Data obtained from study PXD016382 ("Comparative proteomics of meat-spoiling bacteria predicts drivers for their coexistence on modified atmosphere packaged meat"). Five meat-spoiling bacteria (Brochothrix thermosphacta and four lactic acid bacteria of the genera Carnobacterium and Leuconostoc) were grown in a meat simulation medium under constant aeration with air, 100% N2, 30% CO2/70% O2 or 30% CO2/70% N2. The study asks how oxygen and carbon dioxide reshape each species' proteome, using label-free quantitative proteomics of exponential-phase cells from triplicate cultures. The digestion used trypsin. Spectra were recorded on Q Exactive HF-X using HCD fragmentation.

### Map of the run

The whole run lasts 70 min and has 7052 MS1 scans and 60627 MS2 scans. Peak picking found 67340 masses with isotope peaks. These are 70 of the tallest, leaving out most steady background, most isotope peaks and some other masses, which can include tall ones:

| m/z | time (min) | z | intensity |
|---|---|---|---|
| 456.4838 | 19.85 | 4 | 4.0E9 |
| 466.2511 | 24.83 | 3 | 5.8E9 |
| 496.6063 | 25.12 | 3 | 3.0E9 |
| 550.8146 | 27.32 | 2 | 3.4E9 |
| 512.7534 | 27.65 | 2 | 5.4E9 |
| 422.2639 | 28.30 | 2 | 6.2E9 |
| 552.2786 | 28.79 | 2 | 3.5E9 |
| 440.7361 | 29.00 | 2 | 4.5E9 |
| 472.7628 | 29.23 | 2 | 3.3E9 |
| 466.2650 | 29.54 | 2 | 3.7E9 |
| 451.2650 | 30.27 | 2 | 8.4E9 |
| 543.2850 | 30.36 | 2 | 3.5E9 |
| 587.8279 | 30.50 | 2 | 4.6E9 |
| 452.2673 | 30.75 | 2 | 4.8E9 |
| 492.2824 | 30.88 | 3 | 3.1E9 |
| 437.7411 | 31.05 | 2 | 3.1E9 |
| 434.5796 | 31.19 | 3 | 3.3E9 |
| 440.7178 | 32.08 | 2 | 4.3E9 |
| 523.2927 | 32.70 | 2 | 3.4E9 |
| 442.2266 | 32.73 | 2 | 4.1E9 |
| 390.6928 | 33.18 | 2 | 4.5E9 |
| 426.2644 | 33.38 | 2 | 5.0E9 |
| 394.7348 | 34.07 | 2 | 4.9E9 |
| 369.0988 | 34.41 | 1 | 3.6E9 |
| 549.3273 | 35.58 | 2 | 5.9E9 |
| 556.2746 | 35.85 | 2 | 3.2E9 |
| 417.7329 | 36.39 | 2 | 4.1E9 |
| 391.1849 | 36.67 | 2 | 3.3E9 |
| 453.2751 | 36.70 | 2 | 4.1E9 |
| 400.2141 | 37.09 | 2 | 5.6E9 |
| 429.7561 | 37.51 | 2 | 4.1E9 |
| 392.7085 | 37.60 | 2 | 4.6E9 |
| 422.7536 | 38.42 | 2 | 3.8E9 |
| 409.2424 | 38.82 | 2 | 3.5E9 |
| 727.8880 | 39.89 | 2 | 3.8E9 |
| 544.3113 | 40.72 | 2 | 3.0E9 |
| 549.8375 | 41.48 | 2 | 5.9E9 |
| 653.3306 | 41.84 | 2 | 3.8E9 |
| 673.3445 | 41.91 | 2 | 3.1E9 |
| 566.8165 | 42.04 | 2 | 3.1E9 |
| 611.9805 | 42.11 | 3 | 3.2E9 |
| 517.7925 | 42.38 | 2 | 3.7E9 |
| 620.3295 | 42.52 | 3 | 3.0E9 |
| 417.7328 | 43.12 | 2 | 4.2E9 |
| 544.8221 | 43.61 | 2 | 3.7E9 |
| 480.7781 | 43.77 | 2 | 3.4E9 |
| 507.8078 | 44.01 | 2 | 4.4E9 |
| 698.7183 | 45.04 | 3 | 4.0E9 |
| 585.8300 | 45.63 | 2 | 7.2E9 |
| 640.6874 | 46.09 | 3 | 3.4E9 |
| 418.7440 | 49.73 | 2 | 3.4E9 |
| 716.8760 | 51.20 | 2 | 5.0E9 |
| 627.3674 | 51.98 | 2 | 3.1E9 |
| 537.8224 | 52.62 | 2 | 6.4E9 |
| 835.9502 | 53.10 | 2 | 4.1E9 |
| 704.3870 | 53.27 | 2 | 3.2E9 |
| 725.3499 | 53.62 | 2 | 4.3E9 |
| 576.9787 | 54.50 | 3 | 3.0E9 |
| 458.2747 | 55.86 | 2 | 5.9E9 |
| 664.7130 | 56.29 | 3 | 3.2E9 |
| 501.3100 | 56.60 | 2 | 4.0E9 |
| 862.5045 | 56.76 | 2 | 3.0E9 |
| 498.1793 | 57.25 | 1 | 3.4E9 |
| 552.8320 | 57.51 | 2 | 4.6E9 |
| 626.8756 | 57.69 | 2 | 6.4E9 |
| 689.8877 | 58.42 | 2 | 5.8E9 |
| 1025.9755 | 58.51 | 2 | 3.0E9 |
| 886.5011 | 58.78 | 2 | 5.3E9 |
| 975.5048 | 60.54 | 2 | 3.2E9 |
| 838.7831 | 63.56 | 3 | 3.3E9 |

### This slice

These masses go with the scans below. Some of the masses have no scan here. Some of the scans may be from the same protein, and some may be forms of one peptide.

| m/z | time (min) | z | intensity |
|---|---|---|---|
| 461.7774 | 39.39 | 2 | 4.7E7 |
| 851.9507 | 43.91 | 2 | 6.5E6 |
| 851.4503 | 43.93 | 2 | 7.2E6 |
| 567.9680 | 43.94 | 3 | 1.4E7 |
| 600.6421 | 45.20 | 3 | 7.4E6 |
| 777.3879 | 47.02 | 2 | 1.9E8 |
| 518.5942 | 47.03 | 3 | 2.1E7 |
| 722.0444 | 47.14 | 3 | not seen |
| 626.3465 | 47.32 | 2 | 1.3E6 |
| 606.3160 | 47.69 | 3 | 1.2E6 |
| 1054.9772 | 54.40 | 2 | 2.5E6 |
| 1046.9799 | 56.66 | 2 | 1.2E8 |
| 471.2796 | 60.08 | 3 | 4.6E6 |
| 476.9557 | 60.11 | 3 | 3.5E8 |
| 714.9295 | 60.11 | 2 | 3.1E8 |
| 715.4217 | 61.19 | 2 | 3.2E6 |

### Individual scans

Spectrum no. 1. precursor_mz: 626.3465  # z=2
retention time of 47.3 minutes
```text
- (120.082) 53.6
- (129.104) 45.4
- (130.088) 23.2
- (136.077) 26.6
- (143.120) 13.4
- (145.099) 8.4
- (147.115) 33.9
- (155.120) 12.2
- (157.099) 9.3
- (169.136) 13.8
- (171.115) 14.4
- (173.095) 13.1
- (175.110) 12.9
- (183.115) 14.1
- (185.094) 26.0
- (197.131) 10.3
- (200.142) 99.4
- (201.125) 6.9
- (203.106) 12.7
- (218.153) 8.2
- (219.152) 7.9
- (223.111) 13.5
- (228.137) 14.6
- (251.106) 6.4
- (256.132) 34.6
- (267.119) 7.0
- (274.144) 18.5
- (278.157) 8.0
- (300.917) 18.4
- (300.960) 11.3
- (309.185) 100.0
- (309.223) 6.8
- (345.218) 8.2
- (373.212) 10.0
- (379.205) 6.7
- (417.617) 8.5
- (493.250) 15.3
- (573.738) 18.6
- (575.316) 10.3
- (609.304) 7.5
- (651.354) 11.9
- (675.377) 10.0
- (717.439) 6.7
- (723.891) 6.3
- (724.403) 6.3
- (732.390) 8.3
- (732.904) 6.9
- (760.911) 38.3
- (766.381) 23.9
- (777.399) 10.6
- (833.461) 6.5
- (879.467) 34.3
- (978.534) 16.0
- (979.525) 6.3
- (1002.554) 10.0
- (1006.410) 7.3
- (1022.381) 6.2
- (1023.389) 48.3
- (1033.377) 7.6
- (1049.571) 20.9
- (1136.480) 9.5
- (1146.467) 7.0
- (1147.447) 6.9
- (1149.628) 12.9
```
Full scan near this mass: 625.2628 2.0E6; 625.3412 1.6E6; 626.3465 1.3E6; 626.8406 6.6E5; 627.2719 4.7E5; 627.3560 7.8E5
Candidate: TTAVLDANFATK
Confidence: 90%
Source protein: Sucrose phosphorylase (C122C_0456, A0ABM9V2F9)
Fragment annotation: 120.082 = imm(F); 129.104 = y1-H2O; 130.088 = y1-NH3; 147.115 = y1; 175.110 = a2; 185.094 = b2-H2O; 203.106 = b2; 256.132 = b3-H2O; 274.144 = b3; 345.218 = a4; 373.212 = b4; 651.354 = y6; 766.381 = y7; 879.467 = y8; 978.534 = y9; 1049.571 = y10

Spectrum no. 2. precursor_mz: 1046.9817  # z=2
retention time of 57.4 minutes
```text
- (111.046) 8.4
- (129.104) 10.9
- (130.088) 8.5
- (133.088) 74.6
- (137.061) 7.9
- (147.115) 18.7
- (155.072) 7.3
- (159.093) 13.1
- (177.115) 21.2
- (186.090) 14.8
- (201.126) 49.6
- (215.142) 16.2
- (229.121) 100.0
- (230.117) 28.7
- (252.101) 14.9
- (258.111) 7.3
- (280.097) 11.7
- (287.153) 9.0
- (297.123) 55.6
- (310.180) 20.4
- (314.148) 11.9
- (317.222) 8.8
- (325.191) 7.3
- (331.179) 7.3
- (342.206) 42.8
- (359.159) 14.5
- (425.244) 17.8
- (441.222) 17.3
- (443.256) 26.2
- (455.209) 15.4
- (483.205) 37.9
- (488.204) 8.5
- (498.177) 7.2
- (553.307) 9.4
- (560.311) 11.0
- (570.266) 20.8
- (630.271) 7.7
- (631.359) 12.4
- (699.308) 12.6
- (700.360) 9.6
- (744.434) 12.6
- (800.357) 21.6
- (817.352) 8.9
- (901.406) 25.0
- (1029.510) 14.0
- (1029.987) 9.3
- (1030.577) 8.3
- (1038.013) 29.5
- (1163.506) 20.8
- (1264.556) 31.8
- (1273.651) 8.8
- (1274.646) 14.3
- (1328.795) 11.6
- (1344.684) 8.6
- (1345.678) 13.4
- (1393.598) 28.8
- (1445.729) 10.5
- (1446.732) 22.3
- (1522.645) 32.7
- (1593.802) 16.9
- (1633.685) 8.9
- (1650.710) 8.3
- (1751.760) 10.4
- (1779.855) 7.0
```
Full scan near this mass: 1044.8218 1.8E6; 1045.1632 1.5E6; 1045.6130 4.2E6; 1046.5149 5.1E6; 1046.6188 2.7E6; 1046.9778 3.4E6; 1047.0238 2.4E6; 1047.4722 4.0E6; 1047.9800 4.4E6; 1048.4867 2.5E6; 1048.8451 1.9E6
Candidate: DLLTQEETDFTTEEMYK
Confidence: 99%
Source protein: Sucrose phosphorylase (C122C_0456, A0ABM9V2F9)
Fragment annotation: 129.104 = y1-H2O; 130.088 = y1-NH3; 147.115 = y1; 201.126 = a2; 215.142 = int(LT); 229.121 = b2; 230.117 = int(TQ); 258.111 = int(QE); 310.180 = y2; 342.206 = b3; 359.159 = int(TQE); 425.244 = b4-H2O; 441.222 = y3; 443.256 = b4; 488.204 = int(TQEE); 553.307 = b5-H2O; 570.266 = y4; 699.308 = y5; 700.360 = b6; 800.357 = y6; 901.406 = y7; 1163.506 = y9; 1264.556 = y10; 1393.598 = y11; 1522.645 = y12; 1633.685 = y13-NH3; 1650.710 = y13; 1751.760 = y14

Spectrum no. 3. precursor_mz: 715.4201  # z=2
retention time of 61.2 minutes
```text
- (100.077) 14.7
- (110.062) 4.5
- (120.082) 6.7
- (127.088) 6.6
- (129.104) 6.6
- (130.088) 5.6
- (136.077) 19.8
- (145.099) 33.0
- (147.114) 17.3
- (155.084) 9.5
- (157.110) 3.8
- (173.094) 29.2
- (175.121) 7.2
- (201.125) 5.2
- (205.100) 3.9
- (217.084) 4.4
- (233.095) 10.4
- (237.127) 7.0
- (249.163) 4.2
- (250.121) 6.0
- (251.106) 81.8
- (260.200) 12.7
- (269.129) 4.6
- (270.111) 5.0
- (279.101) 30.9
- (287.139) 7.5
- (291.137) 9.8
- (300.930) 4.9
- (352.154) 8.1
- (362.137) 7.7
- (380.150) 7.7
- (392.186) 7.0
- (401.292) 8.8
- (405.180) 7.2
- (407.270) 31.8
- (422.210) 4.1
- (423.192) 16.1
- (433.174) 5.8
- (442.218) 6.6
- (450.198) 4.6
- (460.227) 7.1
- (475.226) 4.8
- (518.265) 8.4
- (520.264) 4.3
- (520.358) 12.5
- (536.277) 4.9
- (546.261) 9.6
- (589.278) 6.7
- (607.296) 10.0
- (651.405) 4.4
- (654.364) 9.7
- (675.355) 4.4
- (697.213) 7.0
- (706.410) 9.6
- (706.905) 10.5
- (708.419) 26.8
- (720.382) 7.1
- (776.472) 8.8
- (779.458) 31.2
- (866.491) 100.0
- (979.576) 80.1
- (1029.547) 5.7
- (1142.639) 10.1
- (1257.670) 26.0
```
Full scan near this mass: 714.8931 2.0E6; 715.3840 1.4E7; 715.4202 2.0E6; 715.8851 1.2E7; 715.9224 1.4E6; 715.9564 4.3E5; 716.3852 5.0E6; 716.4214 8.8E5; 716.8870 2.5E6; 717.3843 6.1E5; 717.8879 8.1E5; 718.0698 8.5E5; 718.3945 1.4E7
Candidate: RPVVSN(+0.98)LFDLLR
Confidence: 30%
Other contenders: other, probability 70%
Source protein: Sucrose phosphorylase (C122C_0456, A0ABM9V2F9), if the peptide is right
Fragment annotation: 120.082 = imm(F); 157.110 = y1-H2O; 175.121 = y1; 401.292 = y3; 654.364 = b6; 706.410 = precursor-H2O++; 706.905 = precursor-NH3++; 776.472 = y6; 1029.547 = b9; 1142.639 = b10

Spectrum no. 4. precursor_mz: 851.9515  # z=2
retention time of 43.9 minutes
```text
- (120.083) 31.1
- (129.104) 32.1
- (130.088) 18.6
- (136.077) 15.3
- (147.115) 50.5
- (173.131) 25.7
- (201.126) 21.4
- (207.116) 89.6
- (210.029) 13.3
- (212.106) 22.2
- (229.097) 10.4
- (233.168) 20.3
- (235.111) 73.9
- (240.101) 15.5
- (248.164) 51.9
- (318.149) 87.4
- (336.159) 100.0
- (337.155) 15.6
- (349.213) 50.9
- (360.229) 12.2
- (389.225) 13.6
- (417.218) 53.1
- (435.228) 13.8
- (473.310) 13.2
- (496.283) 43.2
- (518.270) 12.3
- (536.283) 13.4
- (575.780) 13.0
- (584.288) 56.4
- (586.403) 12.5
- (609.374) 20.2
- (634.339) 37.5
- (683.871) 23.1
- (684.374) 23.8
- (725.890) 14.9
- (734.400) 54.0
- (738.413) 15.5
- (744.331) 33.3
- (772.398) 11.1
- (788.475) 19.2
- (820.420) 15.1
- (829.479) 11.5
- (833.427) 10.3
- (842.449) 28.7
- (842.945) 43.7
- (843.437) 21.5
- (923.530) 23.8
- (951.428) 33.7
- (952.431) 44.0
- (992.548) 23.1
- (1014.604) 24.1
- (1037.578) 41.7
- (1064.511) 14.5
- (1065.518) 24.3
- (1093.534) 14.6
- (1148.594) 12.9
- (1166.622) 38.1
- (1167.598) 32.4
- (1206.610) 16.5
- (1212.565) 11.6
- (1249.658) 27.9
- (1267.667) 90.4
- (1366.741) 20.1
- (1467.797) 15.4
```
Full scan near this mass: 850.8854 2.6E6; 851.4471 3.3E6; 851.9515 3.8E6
Candidate: SFTVTENGKEIFTTK via the M+1 peak
Confidence: 99%
Source protein: Sucrose phosphorylase (C122C_0456, A0ABM9V2F9)
Fragment annotation: 120.083 = imm(F); 129.104 = y1-H2O; 130.088 = y1-NH3; 147.115 = y1; 173.131 = int(TV-CO); 201.126 = int(TV); 207.116 = a2; 235.111 = b2; 248.164 = y2; 318.149 = b3-H2O; 336.159 = b3; 349.213 = y3; 417.218 = b4-H2O; 435.228 = b4; 496.283 = y4; 518.270 = b5-H2O; 536.283 = b5; 609.374 = y5; 634.339 = y11++; 683.871 = y12++; 684.374 = y12++ iso1; 725.890 = y13-NH3++; 734.400 = y13++; 738.413 = y6; 842.449 = precursor-H2O++; 842.945 = precursor-H2O++ iso1; 923.530 = y8; 1037.578 = y9; 1093.534 = b10; 1166.622 = y10; 1206.610 = b11; 1249.658 = y11-H2O; 1267.667 = y11; 1366.741 = y12; 1467.797 = y13

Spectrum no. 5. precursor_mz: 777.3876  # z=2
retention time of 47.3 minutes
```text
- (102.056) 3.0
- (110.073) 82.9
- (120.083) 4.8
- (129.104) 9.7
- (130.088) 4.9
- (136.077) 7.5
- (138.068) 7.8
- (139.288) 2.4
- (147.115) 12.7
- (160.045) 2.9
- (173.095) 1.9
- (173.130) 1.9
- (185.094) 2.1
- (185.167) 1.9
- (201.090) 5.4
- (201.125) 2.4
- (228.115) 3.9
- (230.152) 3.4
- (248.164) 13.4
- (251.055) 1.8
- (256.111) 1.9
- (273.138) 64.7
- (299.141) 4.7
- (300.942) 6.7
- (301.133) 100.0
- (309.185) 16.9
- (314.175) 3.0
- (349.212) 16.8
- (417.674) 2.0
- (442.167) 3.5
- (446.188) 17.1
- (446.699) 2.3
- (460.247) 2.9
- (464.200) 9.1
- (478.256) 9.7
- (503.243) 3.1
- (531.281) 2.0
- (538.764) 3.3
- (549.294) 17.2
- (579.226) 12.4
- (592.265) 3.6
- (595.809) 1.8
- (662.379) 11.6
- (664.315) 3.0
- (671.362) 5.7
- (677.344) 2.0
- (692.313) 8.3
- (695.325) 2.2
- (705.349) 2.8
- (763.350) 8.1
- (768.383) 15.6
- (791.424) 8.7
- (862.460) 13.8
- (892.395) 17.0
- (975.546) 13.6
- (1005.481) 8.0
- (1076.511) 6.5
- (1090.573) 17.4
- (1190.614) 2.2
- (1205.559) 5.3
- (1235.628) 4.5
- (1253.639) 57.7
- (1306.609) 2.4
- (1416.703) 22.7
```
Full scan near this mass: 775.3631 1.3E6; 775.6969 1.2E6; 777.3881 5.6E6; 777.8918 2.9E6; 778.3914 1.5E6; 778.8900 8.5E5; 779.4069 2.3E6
Candidate: HYYDLAEIAETTK
Confidence: 99%
Source protein: Sucrose phosphorylase (C122C_0456, A0ABM9V2F9)
Fragment annotation: 102.056 = imm(E); 110.073 = imm(H); 129.104 = y1-H2O; 130.088 = y1-NH3; 136.077 = imm(Y); 147.115 = y1; 173.095 = int(AE-CO); 201.090 = int(AE); 230.152 = y2-H2O; 248.164 = y2; 273.138 = a2; 301.133 = b2; 314.175 = int(LAE); 349.212 = y3; 442.167 = int(YYD); 446.188 = b3-H2O; 446.699 = b7++; 460.247 = y4-H2O; 464.200 = b3; 478.256 = y4; 503.243 = b8++; 531.281 = y5-H2O; 538.764 = b9++; 549.294 = y5; 579.226 = b4; 662.379 = y6; 664.315 = a5; 692.313 = b5; 695.325 = b12-H2O++; 763.350 = b6; 768.383 = precursor-H2O++; 791.424 = y7; 862.460 = y8; 892.395 = b7; 975.546 = y9; 1005.481 = b8; 1076.511 = b9; 1090.573 = y10; 1205.559 = b10; 1235.628 = y11-H2O; 1253.639 = y11; 1306.609 = b11; 1416.703 = y12

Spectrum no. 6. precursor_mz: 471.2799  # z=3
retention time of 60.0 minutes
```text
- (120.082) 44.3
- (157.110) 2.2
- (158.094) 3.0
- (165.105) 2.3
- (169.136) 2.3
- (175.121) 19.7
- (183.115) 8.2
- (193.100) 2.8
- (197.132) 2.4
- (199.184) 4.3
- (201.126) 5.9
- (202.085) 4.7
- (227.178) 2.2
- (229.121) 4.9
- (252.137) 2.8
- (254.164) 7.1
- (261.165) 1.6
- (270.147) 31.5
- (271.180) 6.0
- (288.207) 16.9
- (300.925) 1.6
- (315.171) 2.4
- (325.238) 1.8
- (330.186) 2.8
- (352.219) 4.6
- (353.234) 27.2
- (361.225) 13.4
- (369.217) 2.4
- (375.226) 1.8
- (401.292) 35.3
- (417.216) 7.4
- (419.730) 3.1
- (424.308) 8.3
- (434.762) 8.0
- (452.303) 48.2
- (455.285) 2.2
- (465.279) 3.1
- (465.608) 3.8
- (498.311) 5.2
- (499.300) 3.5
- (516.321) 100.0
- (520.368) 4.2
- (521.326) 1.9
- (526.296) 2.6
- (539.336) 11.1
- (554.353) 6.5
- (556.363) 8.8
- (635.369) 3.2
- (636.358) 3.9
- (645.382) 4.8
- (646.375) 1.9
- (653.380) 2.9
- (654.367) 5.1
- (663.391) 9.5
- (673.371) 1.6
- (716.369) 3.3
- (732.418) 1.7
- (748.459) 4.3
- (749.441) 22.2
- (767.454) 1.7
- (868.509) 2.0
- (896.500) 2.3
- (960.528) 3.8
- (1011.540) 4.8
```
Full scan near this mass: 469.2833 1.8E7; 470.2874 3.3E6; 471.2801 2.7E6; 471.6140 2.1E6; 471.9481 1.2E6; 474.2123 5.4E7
Candidate: RPVVSN(-17.03)LFDLLR
Confidence: 40%
Other contenders: other, probability 60%
Source protein: Sucrose phosphorylase (C122C_0456, A0ABM9V2F9), if the peptide is right
Fragment annotation: 120.082 = imm(F); 157.110 = y1-H2O; 158.094 = y1-NH3; 169.136 = int(PV-CO); 175.121 = y1; 197.132 = int(PV); 199.184 = int(LL-CO); 201.126 = int(DL-CO); 227.178 = int(LL); 229.121 = int(DL); 254.164 = b2; 261.165 = b5-H2O++; 271.180 = y2-NH3; 288.207 = y2; 325.238 = a3; 353.234 = b3; 375.226 = b7++; 401.292 = y3; 424.308 = a4; 452.303 = b4; 465.279 = precursor-H2O+++; 465.608 = precursor-NH3+++; 498.311 = y4-H2O; 516.321 = y4; 521.326 = b5-H2O; 539.336 = b5; 636.358 = b6; 645.382 = y5-H2O; 663.391 = y5; 732.418 = b7-NH3; 749.441 = b7; 960.528 = y8; 1011.540 = b9

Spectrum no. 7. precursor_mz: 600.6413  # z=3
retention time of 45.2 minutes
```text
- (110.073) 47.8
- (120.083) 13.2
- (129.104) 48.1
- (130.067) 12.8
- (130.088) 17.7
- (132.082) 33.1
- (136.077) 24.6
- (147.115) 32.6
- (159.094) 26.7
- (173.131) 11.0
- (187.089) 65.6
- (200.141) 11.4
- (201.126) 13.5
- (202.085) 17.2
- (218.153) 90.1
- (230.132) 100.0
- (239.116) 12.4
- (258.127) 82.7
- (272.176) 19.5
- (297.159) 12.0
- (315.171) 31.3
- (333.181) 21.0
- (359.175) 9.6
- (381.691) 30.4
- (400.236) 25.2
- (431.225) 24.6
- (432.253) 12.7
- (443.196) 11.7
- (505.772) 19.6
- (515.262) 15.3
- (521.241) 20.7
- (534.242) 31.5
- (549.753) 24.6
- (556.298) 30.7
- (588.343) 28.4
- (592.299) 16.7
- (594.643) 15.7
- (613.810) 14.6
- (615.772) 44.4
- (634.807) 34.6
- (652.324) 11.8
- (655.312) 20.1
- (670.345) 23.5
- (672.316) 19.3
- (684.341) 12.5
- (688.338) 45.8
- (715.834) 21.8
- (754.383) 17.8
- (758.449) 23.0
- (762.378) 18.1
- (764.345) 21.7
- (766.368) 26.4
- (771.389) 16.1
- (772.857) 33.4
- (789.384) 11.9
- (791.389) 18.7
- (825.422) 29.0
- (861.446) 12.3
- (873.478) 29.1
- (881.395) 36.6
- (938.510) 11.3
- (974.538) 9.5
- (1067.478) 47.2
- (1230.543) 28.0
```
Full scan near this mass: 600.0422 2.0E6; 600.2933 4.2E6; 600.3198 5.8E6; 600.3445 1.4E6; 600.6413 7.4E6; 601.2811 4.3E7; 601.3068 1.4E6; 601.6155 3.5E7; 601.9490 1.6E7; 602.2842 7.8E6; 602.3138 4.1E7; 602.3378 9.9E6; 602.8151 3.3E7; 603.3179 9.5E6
Candidate: (-17.03)-QFTTLDTHDGIGVVDAK
Confidence: 99%
Source protein: Sucrose phosphorylase (C122C_0456, A0ABM9V2F9)
Fragment annotation: 110.073 = imm(H); 120.083 = imm(F); 129.104 = y1-H2O; 130.088 = y1-NH3; 147.115 = y1; 200.141 = y2-H2O; 201.126 = y2-NH3; 218.153 = y2; 315.171 = y3-H2O; 333.181 = y3; 432.253 = y4; 443.196 = b4-H2O; 505.772 = y10++; 556.298 = y11++; 588.343 = y6; 613.810 = y12++; 758.449 = y8; 873.478 = y9
Probable co-eluting peptide: AWNSLYWDNHDQPR/3 at m/z 601.28, with 258.127 = b2; 272.176 = y2; 400.236 = y3; 515.262 = y4; 652.324 = y5; 766.368 = y6; 881.395 = y7; 1067.478 = y8; 1230.543 = y9

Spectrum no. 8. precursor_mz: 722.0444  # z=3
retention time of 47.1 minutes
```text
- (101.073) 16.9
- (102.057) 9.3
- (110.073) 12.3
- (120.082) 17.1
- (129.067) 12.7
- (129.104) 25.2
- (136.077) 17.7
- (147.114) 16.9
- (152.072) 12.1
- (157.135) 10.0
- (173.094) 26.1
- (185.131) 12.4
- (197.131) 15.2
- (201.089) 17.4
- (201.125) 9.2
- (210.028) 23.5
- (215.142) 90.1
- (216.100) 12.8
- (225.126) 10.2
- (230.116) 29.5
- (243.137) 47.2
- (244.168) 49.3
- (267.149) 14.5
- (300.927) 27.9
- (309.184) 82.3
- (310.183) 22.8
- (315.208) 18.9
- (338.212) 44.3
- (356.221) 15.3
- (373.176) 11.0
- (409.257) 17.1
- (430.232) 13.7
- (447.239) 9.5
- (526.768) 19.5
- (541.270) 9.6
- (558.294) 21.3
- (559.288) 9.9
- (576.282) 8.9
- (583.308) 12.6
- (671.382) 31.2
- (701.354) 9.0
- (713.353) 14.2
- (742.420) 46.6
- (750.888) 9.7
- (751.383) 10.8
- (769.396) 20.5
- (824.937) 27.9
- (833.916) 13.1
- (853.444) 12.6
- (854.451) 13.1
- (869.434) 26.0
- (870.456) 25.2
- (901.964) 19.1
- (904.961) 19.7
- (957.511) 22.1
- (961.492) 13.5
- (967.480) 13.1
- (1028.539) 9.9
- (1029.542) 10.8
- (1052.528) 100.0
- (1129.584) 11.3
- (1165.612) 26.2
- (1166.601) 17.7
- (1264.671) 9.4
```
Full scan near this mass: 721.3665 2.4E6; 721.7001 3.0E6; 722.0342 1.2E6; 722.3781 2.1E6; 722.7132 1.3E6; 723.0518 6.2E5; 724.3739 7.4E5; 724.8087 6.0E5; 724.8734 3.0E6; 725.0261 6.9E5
Candidate: EILAAEGSEVLPEIHEHYK
Confidence: 99%
Source protein: Sucrose phosphorylase (C122C_0456, A0ABM9V2F9)
Fragment annotation: 102.057 = a1; 110.073 = imm(H); 129.104 = y1-H2O; 136.077 = imm(Y); 147.114 = y1; 215.142 = a2; 225.126 = b2-H2O; 243.137 = b2; 310.183 = y2; 338.212 = b3-H2O; 356.221 = b3; 373.176 = int(GSEV); 447.239 = y3; 526.768 = y8++; 576.282 = y4; 583.308 = y9++; 769.396 = y13++; 833.916 = y14++; 869.434 = y15++; 904.961 = y16++; 961.492 = y17++; 1052.528 = y8; 1165.612 = y9; 1264.671 = y10
Probable co-eluting peptide: AGTMTTVHAYTASQALQDAPK/3 at m/z 721.37, with 129.067 = b2; 230.116 = b3; 244.168 = y2; 315.208 = y3; 430.232 = y4; 558.294 = y5; 671.382 = y6; 742.420 = y7; 957.511 = y9

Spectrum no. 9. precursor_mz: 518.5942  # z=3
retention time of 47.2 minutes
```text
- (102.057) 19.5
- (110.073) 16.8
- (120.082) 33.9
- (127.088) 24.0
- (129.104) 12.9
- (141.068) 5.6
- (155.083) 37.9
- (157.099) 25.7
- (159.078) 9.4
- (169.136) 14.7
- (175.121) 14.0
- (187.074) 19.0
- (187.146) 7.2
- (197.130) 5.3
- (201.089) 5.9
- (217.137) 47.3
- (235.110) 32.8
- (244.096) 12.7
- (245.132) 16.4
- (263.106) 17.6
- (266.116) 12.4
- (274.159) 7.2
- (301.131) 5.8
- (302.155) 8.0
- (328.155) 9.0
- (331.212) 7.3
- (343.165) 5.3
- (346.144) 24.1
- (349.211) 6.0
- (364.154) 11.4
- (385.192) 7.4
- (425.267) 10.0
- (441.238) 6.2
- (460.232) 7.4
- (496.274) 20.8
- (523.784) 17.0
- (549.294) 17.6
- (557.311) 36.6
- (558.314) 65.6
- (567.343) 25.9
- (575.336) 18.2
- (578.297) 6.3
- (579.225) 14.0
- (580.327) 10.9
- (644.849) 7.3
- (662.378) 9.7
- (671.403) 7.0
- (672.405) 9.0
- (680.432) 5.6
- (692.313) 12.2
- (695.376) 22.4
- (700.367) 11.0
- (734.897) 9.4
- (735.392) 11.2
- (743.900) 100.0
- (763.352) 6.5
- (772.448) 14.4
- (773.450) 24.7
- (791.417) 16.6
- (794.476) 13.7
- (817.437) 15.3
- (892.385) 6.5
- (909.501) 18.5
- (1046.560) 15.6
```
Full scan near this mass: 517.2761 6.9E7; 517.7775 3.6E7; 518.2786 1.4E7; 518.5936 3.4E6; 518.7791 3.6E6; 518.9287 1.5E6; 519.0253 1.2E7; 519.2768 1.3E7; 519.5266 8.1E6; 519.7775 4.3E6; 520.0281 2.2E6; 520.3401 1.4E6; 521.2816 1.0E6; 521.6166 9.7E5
The same neutral mass as scan 5, in a different charge state and at about the same time. The peaks in common include scan 5's b4, b5, b6, b7, y3, y5, y6 and y7.
Candidate: HYYDLAEIAETTK
Confidence: 90%
Source protein: Sucrose phosphorylase (C122C_0456, A0ABM9V2F9)
Fragment annotation: 102.057 = imm(E); 110.073 = imm(H); 129.104 = y1-H2O; 301.131 = b2; 349.211 = y3; 460.232 = y4-H2O; 549.294 = y5; 579.225 = b4; 662.378 = y6; 692.313 = b5; 763.352 = b6; 791.417 = y7; 892.385 = b7
Probable co-eluting peptide: VGEGPFPTELHDNIAAHIR/4 at m/z 519.03, with 157.099 = b2; 175.121 = y1; 343.165 = b4; 425.267 = y3; 567.343 = y5; 794.476 = y7; 909.501 = y8; 1046.560 = y9

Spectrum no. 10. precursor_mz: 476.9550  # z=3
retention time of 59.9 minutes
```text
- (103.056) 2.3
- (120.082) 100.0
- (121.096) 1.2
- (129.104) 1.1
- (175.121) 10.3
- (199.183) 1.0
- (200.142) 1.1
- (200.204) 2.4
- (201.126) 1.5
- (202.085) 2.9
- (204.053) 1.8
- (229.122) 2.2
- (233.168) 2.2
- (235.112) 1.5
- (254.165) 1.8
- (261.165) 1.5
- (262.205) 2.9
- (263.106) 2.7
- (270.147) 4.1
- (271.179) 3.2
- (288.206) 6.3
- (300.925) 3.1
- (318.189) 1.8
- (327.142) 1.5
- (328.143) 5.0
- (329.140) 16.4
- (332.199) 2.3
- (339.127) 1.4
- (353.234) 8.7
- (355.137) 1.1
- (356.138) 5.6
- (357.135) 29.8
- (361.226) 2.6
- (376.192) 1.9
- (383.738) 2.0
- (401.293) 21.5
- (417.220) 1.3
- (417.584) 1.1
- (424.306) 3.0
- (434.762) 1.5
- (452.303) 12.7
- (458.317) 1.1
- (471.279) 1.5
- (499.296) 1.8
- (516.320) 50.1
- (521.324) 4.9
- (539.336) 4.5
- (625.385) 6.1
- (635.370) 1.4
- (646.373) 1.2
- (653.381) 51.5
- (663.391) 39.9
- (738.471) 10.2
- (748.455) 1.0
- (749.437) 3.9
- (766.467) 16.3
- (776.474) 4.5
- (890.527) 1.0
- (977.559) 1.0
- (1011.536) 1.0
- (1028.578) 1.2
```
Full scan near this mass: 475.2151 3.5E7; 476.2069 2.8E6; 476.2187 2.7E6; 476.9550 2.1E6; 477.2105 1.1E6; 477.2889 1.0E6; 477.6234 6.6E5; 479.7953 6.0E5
Candidate: RPVVSNLFDLLR
Confidence: 99%
Source protein: Sucrose phosphorylase (C122C_0456, A0ABM9V2F9)
Fragment annotation: 120.082 = imm(F); 175.121 = y1; 201.126 = int(DL-CO); 202.085 = int(SN); 229.122 = int(DL); 235.112 = int(FD-CO); 254.165 = b2; 261.165 = b5-H2O++; 263.106 = int(FD); 271.179 = y2-NH3; 288.206 = y2; 318.189 = b6-H2O++; 332.199 = y5++; 353.234 = b3; 376.192 = int(LFD); 383.738 = b7++; 401.293 = y3; 424.306 = a4; 452.303 = b4; 471.279 = precursor-NH3+++; 499.296 = y4-NH3; 516.320 = y4; 521.324 = b5-H2O; 539.336 = b5; 625.385 = a6; 635.370 = b6-H2O; 653.381 = b6; 663.391 = y5; 738.471 = a7; 748.455 = b7-H2O; 749.437 = b7-NH3; 766.467 = b7; 776.474 = y6; 890.527 = y7; 977.559 = y8; 1011.536 = b9-NH3

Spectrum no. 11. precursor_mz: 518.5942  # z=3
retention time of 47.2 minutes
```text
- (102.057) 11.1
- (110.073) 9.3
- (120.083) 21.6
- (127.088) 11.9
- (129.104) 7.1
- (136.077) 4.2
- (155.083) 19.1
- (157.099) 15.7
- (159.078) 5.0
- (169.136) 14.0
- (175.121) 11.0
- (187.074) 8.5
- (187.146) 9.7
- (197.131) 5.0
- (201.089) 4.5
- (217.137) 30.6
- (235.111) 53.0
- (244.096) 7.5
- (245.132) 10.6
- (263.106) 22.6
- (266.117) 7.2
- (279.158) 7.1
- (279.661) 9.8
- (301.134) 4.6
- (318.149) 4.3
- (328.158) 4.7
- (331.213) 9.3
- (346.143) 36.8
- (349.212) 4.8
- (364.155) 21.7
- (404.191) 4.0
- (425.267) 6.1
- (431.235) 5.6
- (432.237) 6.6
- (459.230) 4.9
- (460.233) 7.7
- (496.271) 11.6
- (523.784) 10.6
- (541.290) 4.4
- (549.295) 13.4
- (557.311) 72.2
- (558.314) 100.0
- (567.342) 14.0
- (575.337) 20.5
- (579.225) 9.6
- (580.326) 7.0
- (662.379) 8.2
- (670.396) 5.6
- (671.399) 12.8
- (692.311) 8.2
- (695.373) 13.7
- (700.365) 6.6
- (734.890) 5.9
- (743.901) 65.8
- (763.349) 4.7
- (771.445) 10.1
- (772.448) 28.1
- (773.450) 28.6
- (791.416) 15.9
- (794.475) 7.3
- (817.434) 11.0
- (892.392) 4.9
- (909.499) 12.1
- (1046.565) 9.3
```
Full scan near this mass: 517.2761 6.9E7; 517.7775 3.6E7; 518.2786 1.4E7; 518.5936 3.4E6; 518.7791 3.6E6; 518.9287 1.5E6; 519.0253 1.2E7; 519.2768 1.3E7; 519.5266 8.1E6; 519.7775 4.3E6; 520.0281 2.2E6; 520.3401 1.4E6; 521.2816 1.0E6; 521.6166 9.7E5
The same precursor as scan 9 and at about the same time. Recurring here: that scan's b4, b5, b6, b7, y3, y5, y6 and y7.
Candidate: HYYDLAEIAETTK
Confidence: 90%
Source protein: Sucrose phosphorylase (C122C_0456, A0ABM9V2F9)
Fragment annotation: 102.057 = imm(E); 110.073 = imm(H); 129.104 = y1-H2O; 136.077 = imm(Y); 301.134 = b2; 349.212 = y3; 549.295 = y5; 579.225 = b4; 662.379 = y6; 692.311 = b5; 763.349 = b6; 791.416 = y7; 892.392 = b7
Probable co-eluting peptide: DFTIPEGVR/2 at m/z 517.28, with 175.121 = y1; 263.106 = b2; 331.213 = y3; 364.155 = b3; 557.311 = y5; 670.396 = y6; 771.445 = y7

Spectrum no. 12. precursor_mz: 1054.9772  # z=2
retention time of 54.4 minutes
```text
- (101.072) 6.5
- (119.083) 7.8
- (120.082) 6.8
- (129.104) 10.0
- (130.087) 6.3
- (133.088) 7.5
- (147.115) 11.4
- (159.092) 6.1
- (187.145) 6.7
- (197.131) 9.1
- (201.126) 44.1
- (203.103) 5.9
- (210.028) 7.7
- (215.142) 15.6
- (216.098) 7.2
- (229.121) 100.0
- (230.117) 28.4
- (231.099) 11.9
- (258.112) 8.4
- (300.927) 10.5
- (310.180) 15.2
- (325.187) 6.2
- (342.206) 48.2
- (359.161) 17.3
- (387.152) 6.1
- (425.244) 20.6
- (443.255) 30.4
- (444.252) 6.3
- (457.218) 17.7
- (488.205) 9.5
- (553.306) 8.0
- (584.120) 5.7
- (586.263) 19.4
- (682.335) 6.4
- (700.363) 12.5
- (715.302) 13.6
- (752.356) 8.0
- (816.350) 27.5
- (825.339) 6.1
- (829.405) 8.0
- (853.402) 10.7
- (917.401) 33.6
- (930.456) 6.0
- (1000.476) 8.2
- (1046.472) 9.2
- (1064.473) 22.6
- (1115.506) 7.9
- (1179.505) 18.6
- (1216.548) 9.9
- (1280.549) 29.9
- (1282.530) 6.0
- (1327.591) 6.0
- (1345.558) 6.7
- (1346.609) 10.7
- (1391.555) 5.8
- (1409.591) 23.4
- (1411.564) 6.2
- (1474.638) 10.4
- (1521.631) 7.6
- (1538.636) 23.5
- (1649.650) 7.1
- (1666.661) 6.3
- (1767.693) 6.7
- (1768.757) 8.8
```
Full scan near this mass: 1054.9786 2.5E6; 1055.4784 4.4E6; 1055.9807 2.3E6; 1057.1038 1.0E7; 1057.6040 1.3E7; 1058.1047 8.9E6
Compared with scan 2, this peptide measures about 15.99 Da heavier. Recurring here: scan 2's b2, b3, b4, b6, y1 and y2. Moved by the same mass: scan 2's y3 to 457.218, y4 to 586.263, y5 to 715.302, y6 to 816.350, y7 to 917.401.
Candidate: DLLTQEETDFTTEEM(+15.99)YK
Confidence: 99%
Source protein: Sucrose phosphorylase (C122C_0456, A0ABM9V2F9)
Fragment annotation: 101.072 = imm(Q); 120.082 = imm(F); 129.104 = y1-H2O; 130.087 = y1-NH3; 147.115 = y1; 187.145 = int(LT-CO); 197.131 = int(LT-H2O); 201.126 = a2; 203.103 = int(TT); 215.142 = int(LT); 229.121 = b2; 230.117 = int(TQ); 231.099 = int(ET); 258.112 = int(QE); 310.180 = y2; 342.206 = b3; 359.161 = int(TQE); 425.244 = b4-H2O; 443.255 = b4; 457.218 = y3; 488.205 = int(TQEE); 553.306 = b5-H2O; 586.263 = y4; 700.363 = b6; 715.302 = y5; 752.356 = y6-CH4SO; 816.350 = y6; 825.339 = y13-NH3++; 829.405 = b7; 853.402 = y7-CH4SO; 917.401 = y7; 930.456 = b8; 1000.476 = y8-CH4SO; 1046.472 = precursor-NH3++; 1064.473 = y8; 1115.506 = y9-CH4SO; 1179.505 = y9; 1216.548 = y10-CH4SO; 1280.549 = y10; 1409.591 = y11; 1474.638 = y12-CH4SO; 1521.631 = y12-NH3; 1538.636 = y12; 1649.650 = y13-NH3

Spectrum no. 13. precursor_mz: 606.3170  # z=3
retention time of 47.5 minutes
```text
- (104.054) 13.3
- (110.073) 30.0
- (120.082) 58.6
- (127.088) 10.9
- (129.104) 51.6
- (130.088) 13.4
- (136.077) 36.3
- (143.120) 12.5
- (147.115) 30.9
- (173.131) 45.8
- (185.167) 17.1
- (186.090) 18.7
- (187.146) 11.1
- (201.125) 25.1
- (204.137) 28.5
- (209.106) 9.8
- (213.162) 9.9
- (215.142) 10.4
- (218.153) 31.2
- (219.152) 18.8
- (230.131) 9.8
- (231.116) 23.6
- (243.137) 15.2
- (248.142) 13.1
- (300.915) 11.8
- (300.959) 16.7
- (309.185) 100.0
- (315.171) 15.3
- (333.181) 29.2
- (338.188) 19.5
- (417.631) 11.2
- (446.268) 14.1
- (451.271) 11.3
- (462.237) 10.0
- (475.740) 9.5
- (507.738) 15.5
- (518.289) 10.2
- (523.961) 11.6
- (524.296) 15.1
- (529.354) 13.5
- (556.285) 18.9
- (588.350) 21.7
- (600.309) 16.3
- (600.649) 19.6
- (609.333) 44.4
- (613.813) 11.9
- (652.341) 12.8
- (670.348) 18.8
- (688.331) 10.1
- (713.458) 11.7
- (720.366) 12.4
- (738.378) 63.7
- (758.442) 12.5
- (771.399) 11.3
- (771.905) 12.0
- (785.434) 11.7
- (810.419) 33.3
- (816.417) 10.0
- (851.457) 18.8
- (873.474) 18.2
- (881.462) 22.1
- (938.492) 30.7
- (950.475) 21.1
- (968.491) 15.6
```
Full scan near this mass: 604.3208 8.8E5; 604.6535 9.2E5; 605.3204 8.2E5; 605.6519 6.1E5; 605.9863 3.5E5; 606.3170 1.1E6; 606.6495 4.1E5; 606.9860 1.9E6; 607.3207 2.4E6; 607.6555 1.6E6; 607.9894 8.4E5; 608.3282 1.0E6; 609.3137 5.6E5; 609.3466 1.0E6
Compared with scan 7, this peptide measures about 17.03 Da heavier. Recurring here: that scan's y1, y2, y3, y6, y8, y9, y11++ and y12++.
Candidate: QFTTLDTHDGIGVVDAK
Confidence: 99%
Source protein: Sucrose phosphorylase (C122C_0456, A0ABM9V2F9)
Fragment annotation: 110.073 = imm(H); 120.082 = imm(F); 129.104 = y1-H2O; 130.088 = y1-NH3; 147.115 = y1; 201.125 = y2-NH3; 218.153 = y2; 248.142 = a2; 315.171 = y3-H2O; 333.181 = y3; 556.285 = y11++; 588.350 = y6; 600.309 = precursor-H2O+++; 613.813 = y12++; 670.348 = y13++; 688.331 = b6-H2O; 758.442 = y8; 771.399 = y15++; 771.905 = y15++ iso1; 873.474 = y9
Probable co-eluting peptide: LSHISTGGGASLEYLEGK/3 at m/z 606.99, with 204.137 = y2; 451.271 = b4; 609.333 = y5; 810.419 = b9; 851.457 = y7; 938.492 = y8; 968.491 = b11

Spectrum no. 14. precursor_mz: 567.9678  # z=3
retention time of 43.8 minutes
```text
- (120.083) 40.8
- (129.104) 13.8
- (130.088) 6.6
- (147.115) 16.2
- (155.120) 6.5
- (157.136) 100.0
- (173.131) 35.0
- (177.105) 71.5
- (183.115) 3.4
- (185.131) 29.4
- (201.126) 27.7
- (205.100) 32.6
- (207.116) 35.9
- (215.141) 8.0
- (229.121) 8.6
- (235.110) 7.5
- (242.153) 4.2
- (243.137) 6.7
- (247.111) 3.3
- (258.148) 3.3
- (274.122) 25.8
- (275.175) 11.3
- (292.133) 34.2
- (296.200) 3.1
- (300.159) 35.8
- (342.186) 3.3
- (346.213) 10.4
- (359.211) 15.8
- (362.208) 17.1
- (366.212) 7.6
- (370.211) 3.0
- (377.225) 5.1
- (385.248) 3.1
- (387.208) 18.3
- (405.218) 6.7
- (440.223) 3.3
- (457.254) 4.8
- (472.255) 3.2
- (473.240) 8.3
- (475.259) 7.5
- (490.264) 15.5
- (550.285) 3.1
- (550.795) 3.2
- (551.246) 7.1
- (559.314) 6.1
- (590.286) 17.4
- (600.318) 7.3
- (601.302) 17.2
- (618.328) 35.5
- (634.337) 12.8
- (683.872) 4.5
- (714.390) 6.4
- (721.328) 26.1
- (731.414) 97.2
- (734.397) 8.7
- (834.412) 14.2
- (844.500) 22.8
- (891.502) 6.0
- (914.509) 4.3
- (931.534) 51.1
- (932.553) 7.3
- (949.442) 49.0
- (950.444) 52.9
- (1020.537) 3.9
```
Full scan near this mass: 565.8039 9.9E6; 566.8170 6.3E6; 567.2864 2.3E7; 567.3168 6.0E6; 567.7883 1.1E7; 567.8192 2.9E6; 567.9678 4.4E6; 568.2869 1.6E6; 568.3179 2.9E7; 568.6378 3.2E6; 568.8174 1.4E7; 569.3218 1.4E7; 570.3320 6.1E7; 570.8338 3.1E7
Candidate: SFTVTENGKEIFTTK
Confidence: 90%
Source protein: Sucrose phosphorylase (C122C_0456, A0ABM9V2F9)
Fragment annotation: 120.083 = imm(F); 129.104 = y1-H2O; 130.088 = y1-NH3; 147.115 = y1; 207.116 = a2; 235.110 = b2; 634.337 = y11++; 683.872 = y12++; 734.397 = y13++
Probable co-eluting peptide: AIDLMDEAGAK/2 at m/z 567.29, with 185.131 = b2; 275.175 = y3; 300.159 = b3; 346.213 = y4; 475.259 = y5; 590.286 = y6; 721.328 = y7; 834.412 = y8; 949.442 = y9

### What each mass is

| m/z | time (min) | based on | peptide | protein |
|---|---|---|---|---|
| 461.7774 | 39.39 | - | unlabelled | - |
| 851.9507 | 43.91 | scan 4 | SFTVTENGKEIFTTK via the M+1 peak | Sucrose phosphorylase (A0ABM9V2F9) |
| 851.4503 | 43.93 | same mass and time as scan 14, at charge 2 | SFTVTENGKEIFTTK | Sucrose phosphorylase (A0ABM9V2F9) |
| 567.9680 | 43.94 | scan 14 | SFTVTENGKEIFTTK | Sucrose phosphorylase (A0ABM9V2F9) |
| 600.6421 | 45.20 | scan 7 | (-17.03)-QFTTLDTHDGIGVVDAK | Sucrose phosphorylase (A0ABM9V2F9) |
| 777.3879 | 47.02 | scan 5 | HYYDLAEIAETTK | Sucrose phosphorylase (A0ABM9V2F9) |
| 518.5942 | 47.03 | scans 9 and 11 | HYYDLAEIAETTK | Sucrose phosphorylase (A0ABM9V2F9) |
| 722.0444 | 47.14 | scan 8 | EILAAEGSEVLPEIHEHYK | Sucrose phosphorylase (A0ABM9V2F9) |
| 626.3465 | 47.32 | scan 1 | TTAVLDANFATK | Sucrose phosphorylase (A0ABM9V2F9) |
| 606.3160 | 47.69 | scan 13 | QFTTLDTHDGIGVVDAK | Sucrose phosphorylase (A0ABM9V2F9) |
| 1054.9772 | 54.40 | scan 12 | DLLTQEETDFTTEEM(+15.99)YK | Sucrose phosphorylase (A0ABM9V2F9) |
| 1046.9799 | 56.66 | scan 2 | DLLTQEETDFTTEEMYK | Sucrose phosphorylase (A0ABM9V2F9) |
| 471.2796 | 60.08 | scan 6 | RPVVSN(-17.03)LFDLLR (only a guess) | Sucrose phosphorylase (A0ABM9V2F9), if the peptide is right |
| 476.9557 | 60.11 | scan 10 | RPVVSNLFDLLR | Sucrose phosphorylase (A0ABM9V2F9) |
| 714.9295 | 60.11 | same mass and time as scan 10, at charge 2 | RPVVSNLFDLLR | Sucrose phosphorylase (A0ABM9V2F9) |
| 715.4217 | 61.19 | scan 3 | RPVVSN(+0.98)LFDLLR (only a guess) | Sucrose phosphorylase (A0ABM9V2F9), if the peptide is right |

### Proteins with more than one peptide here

- Scans 1, 2, 4, 5, 7, 8, 9, 10, 11, 12, 13 and 14: 7 peptides of Sucrose phosphorylase (C122C_0456, A0ABM9V2F9). These scans cover residues 223-241, 285-318, 398-422 and 457-483 of its 483 residues. Scans 3 and 6 may belong here too.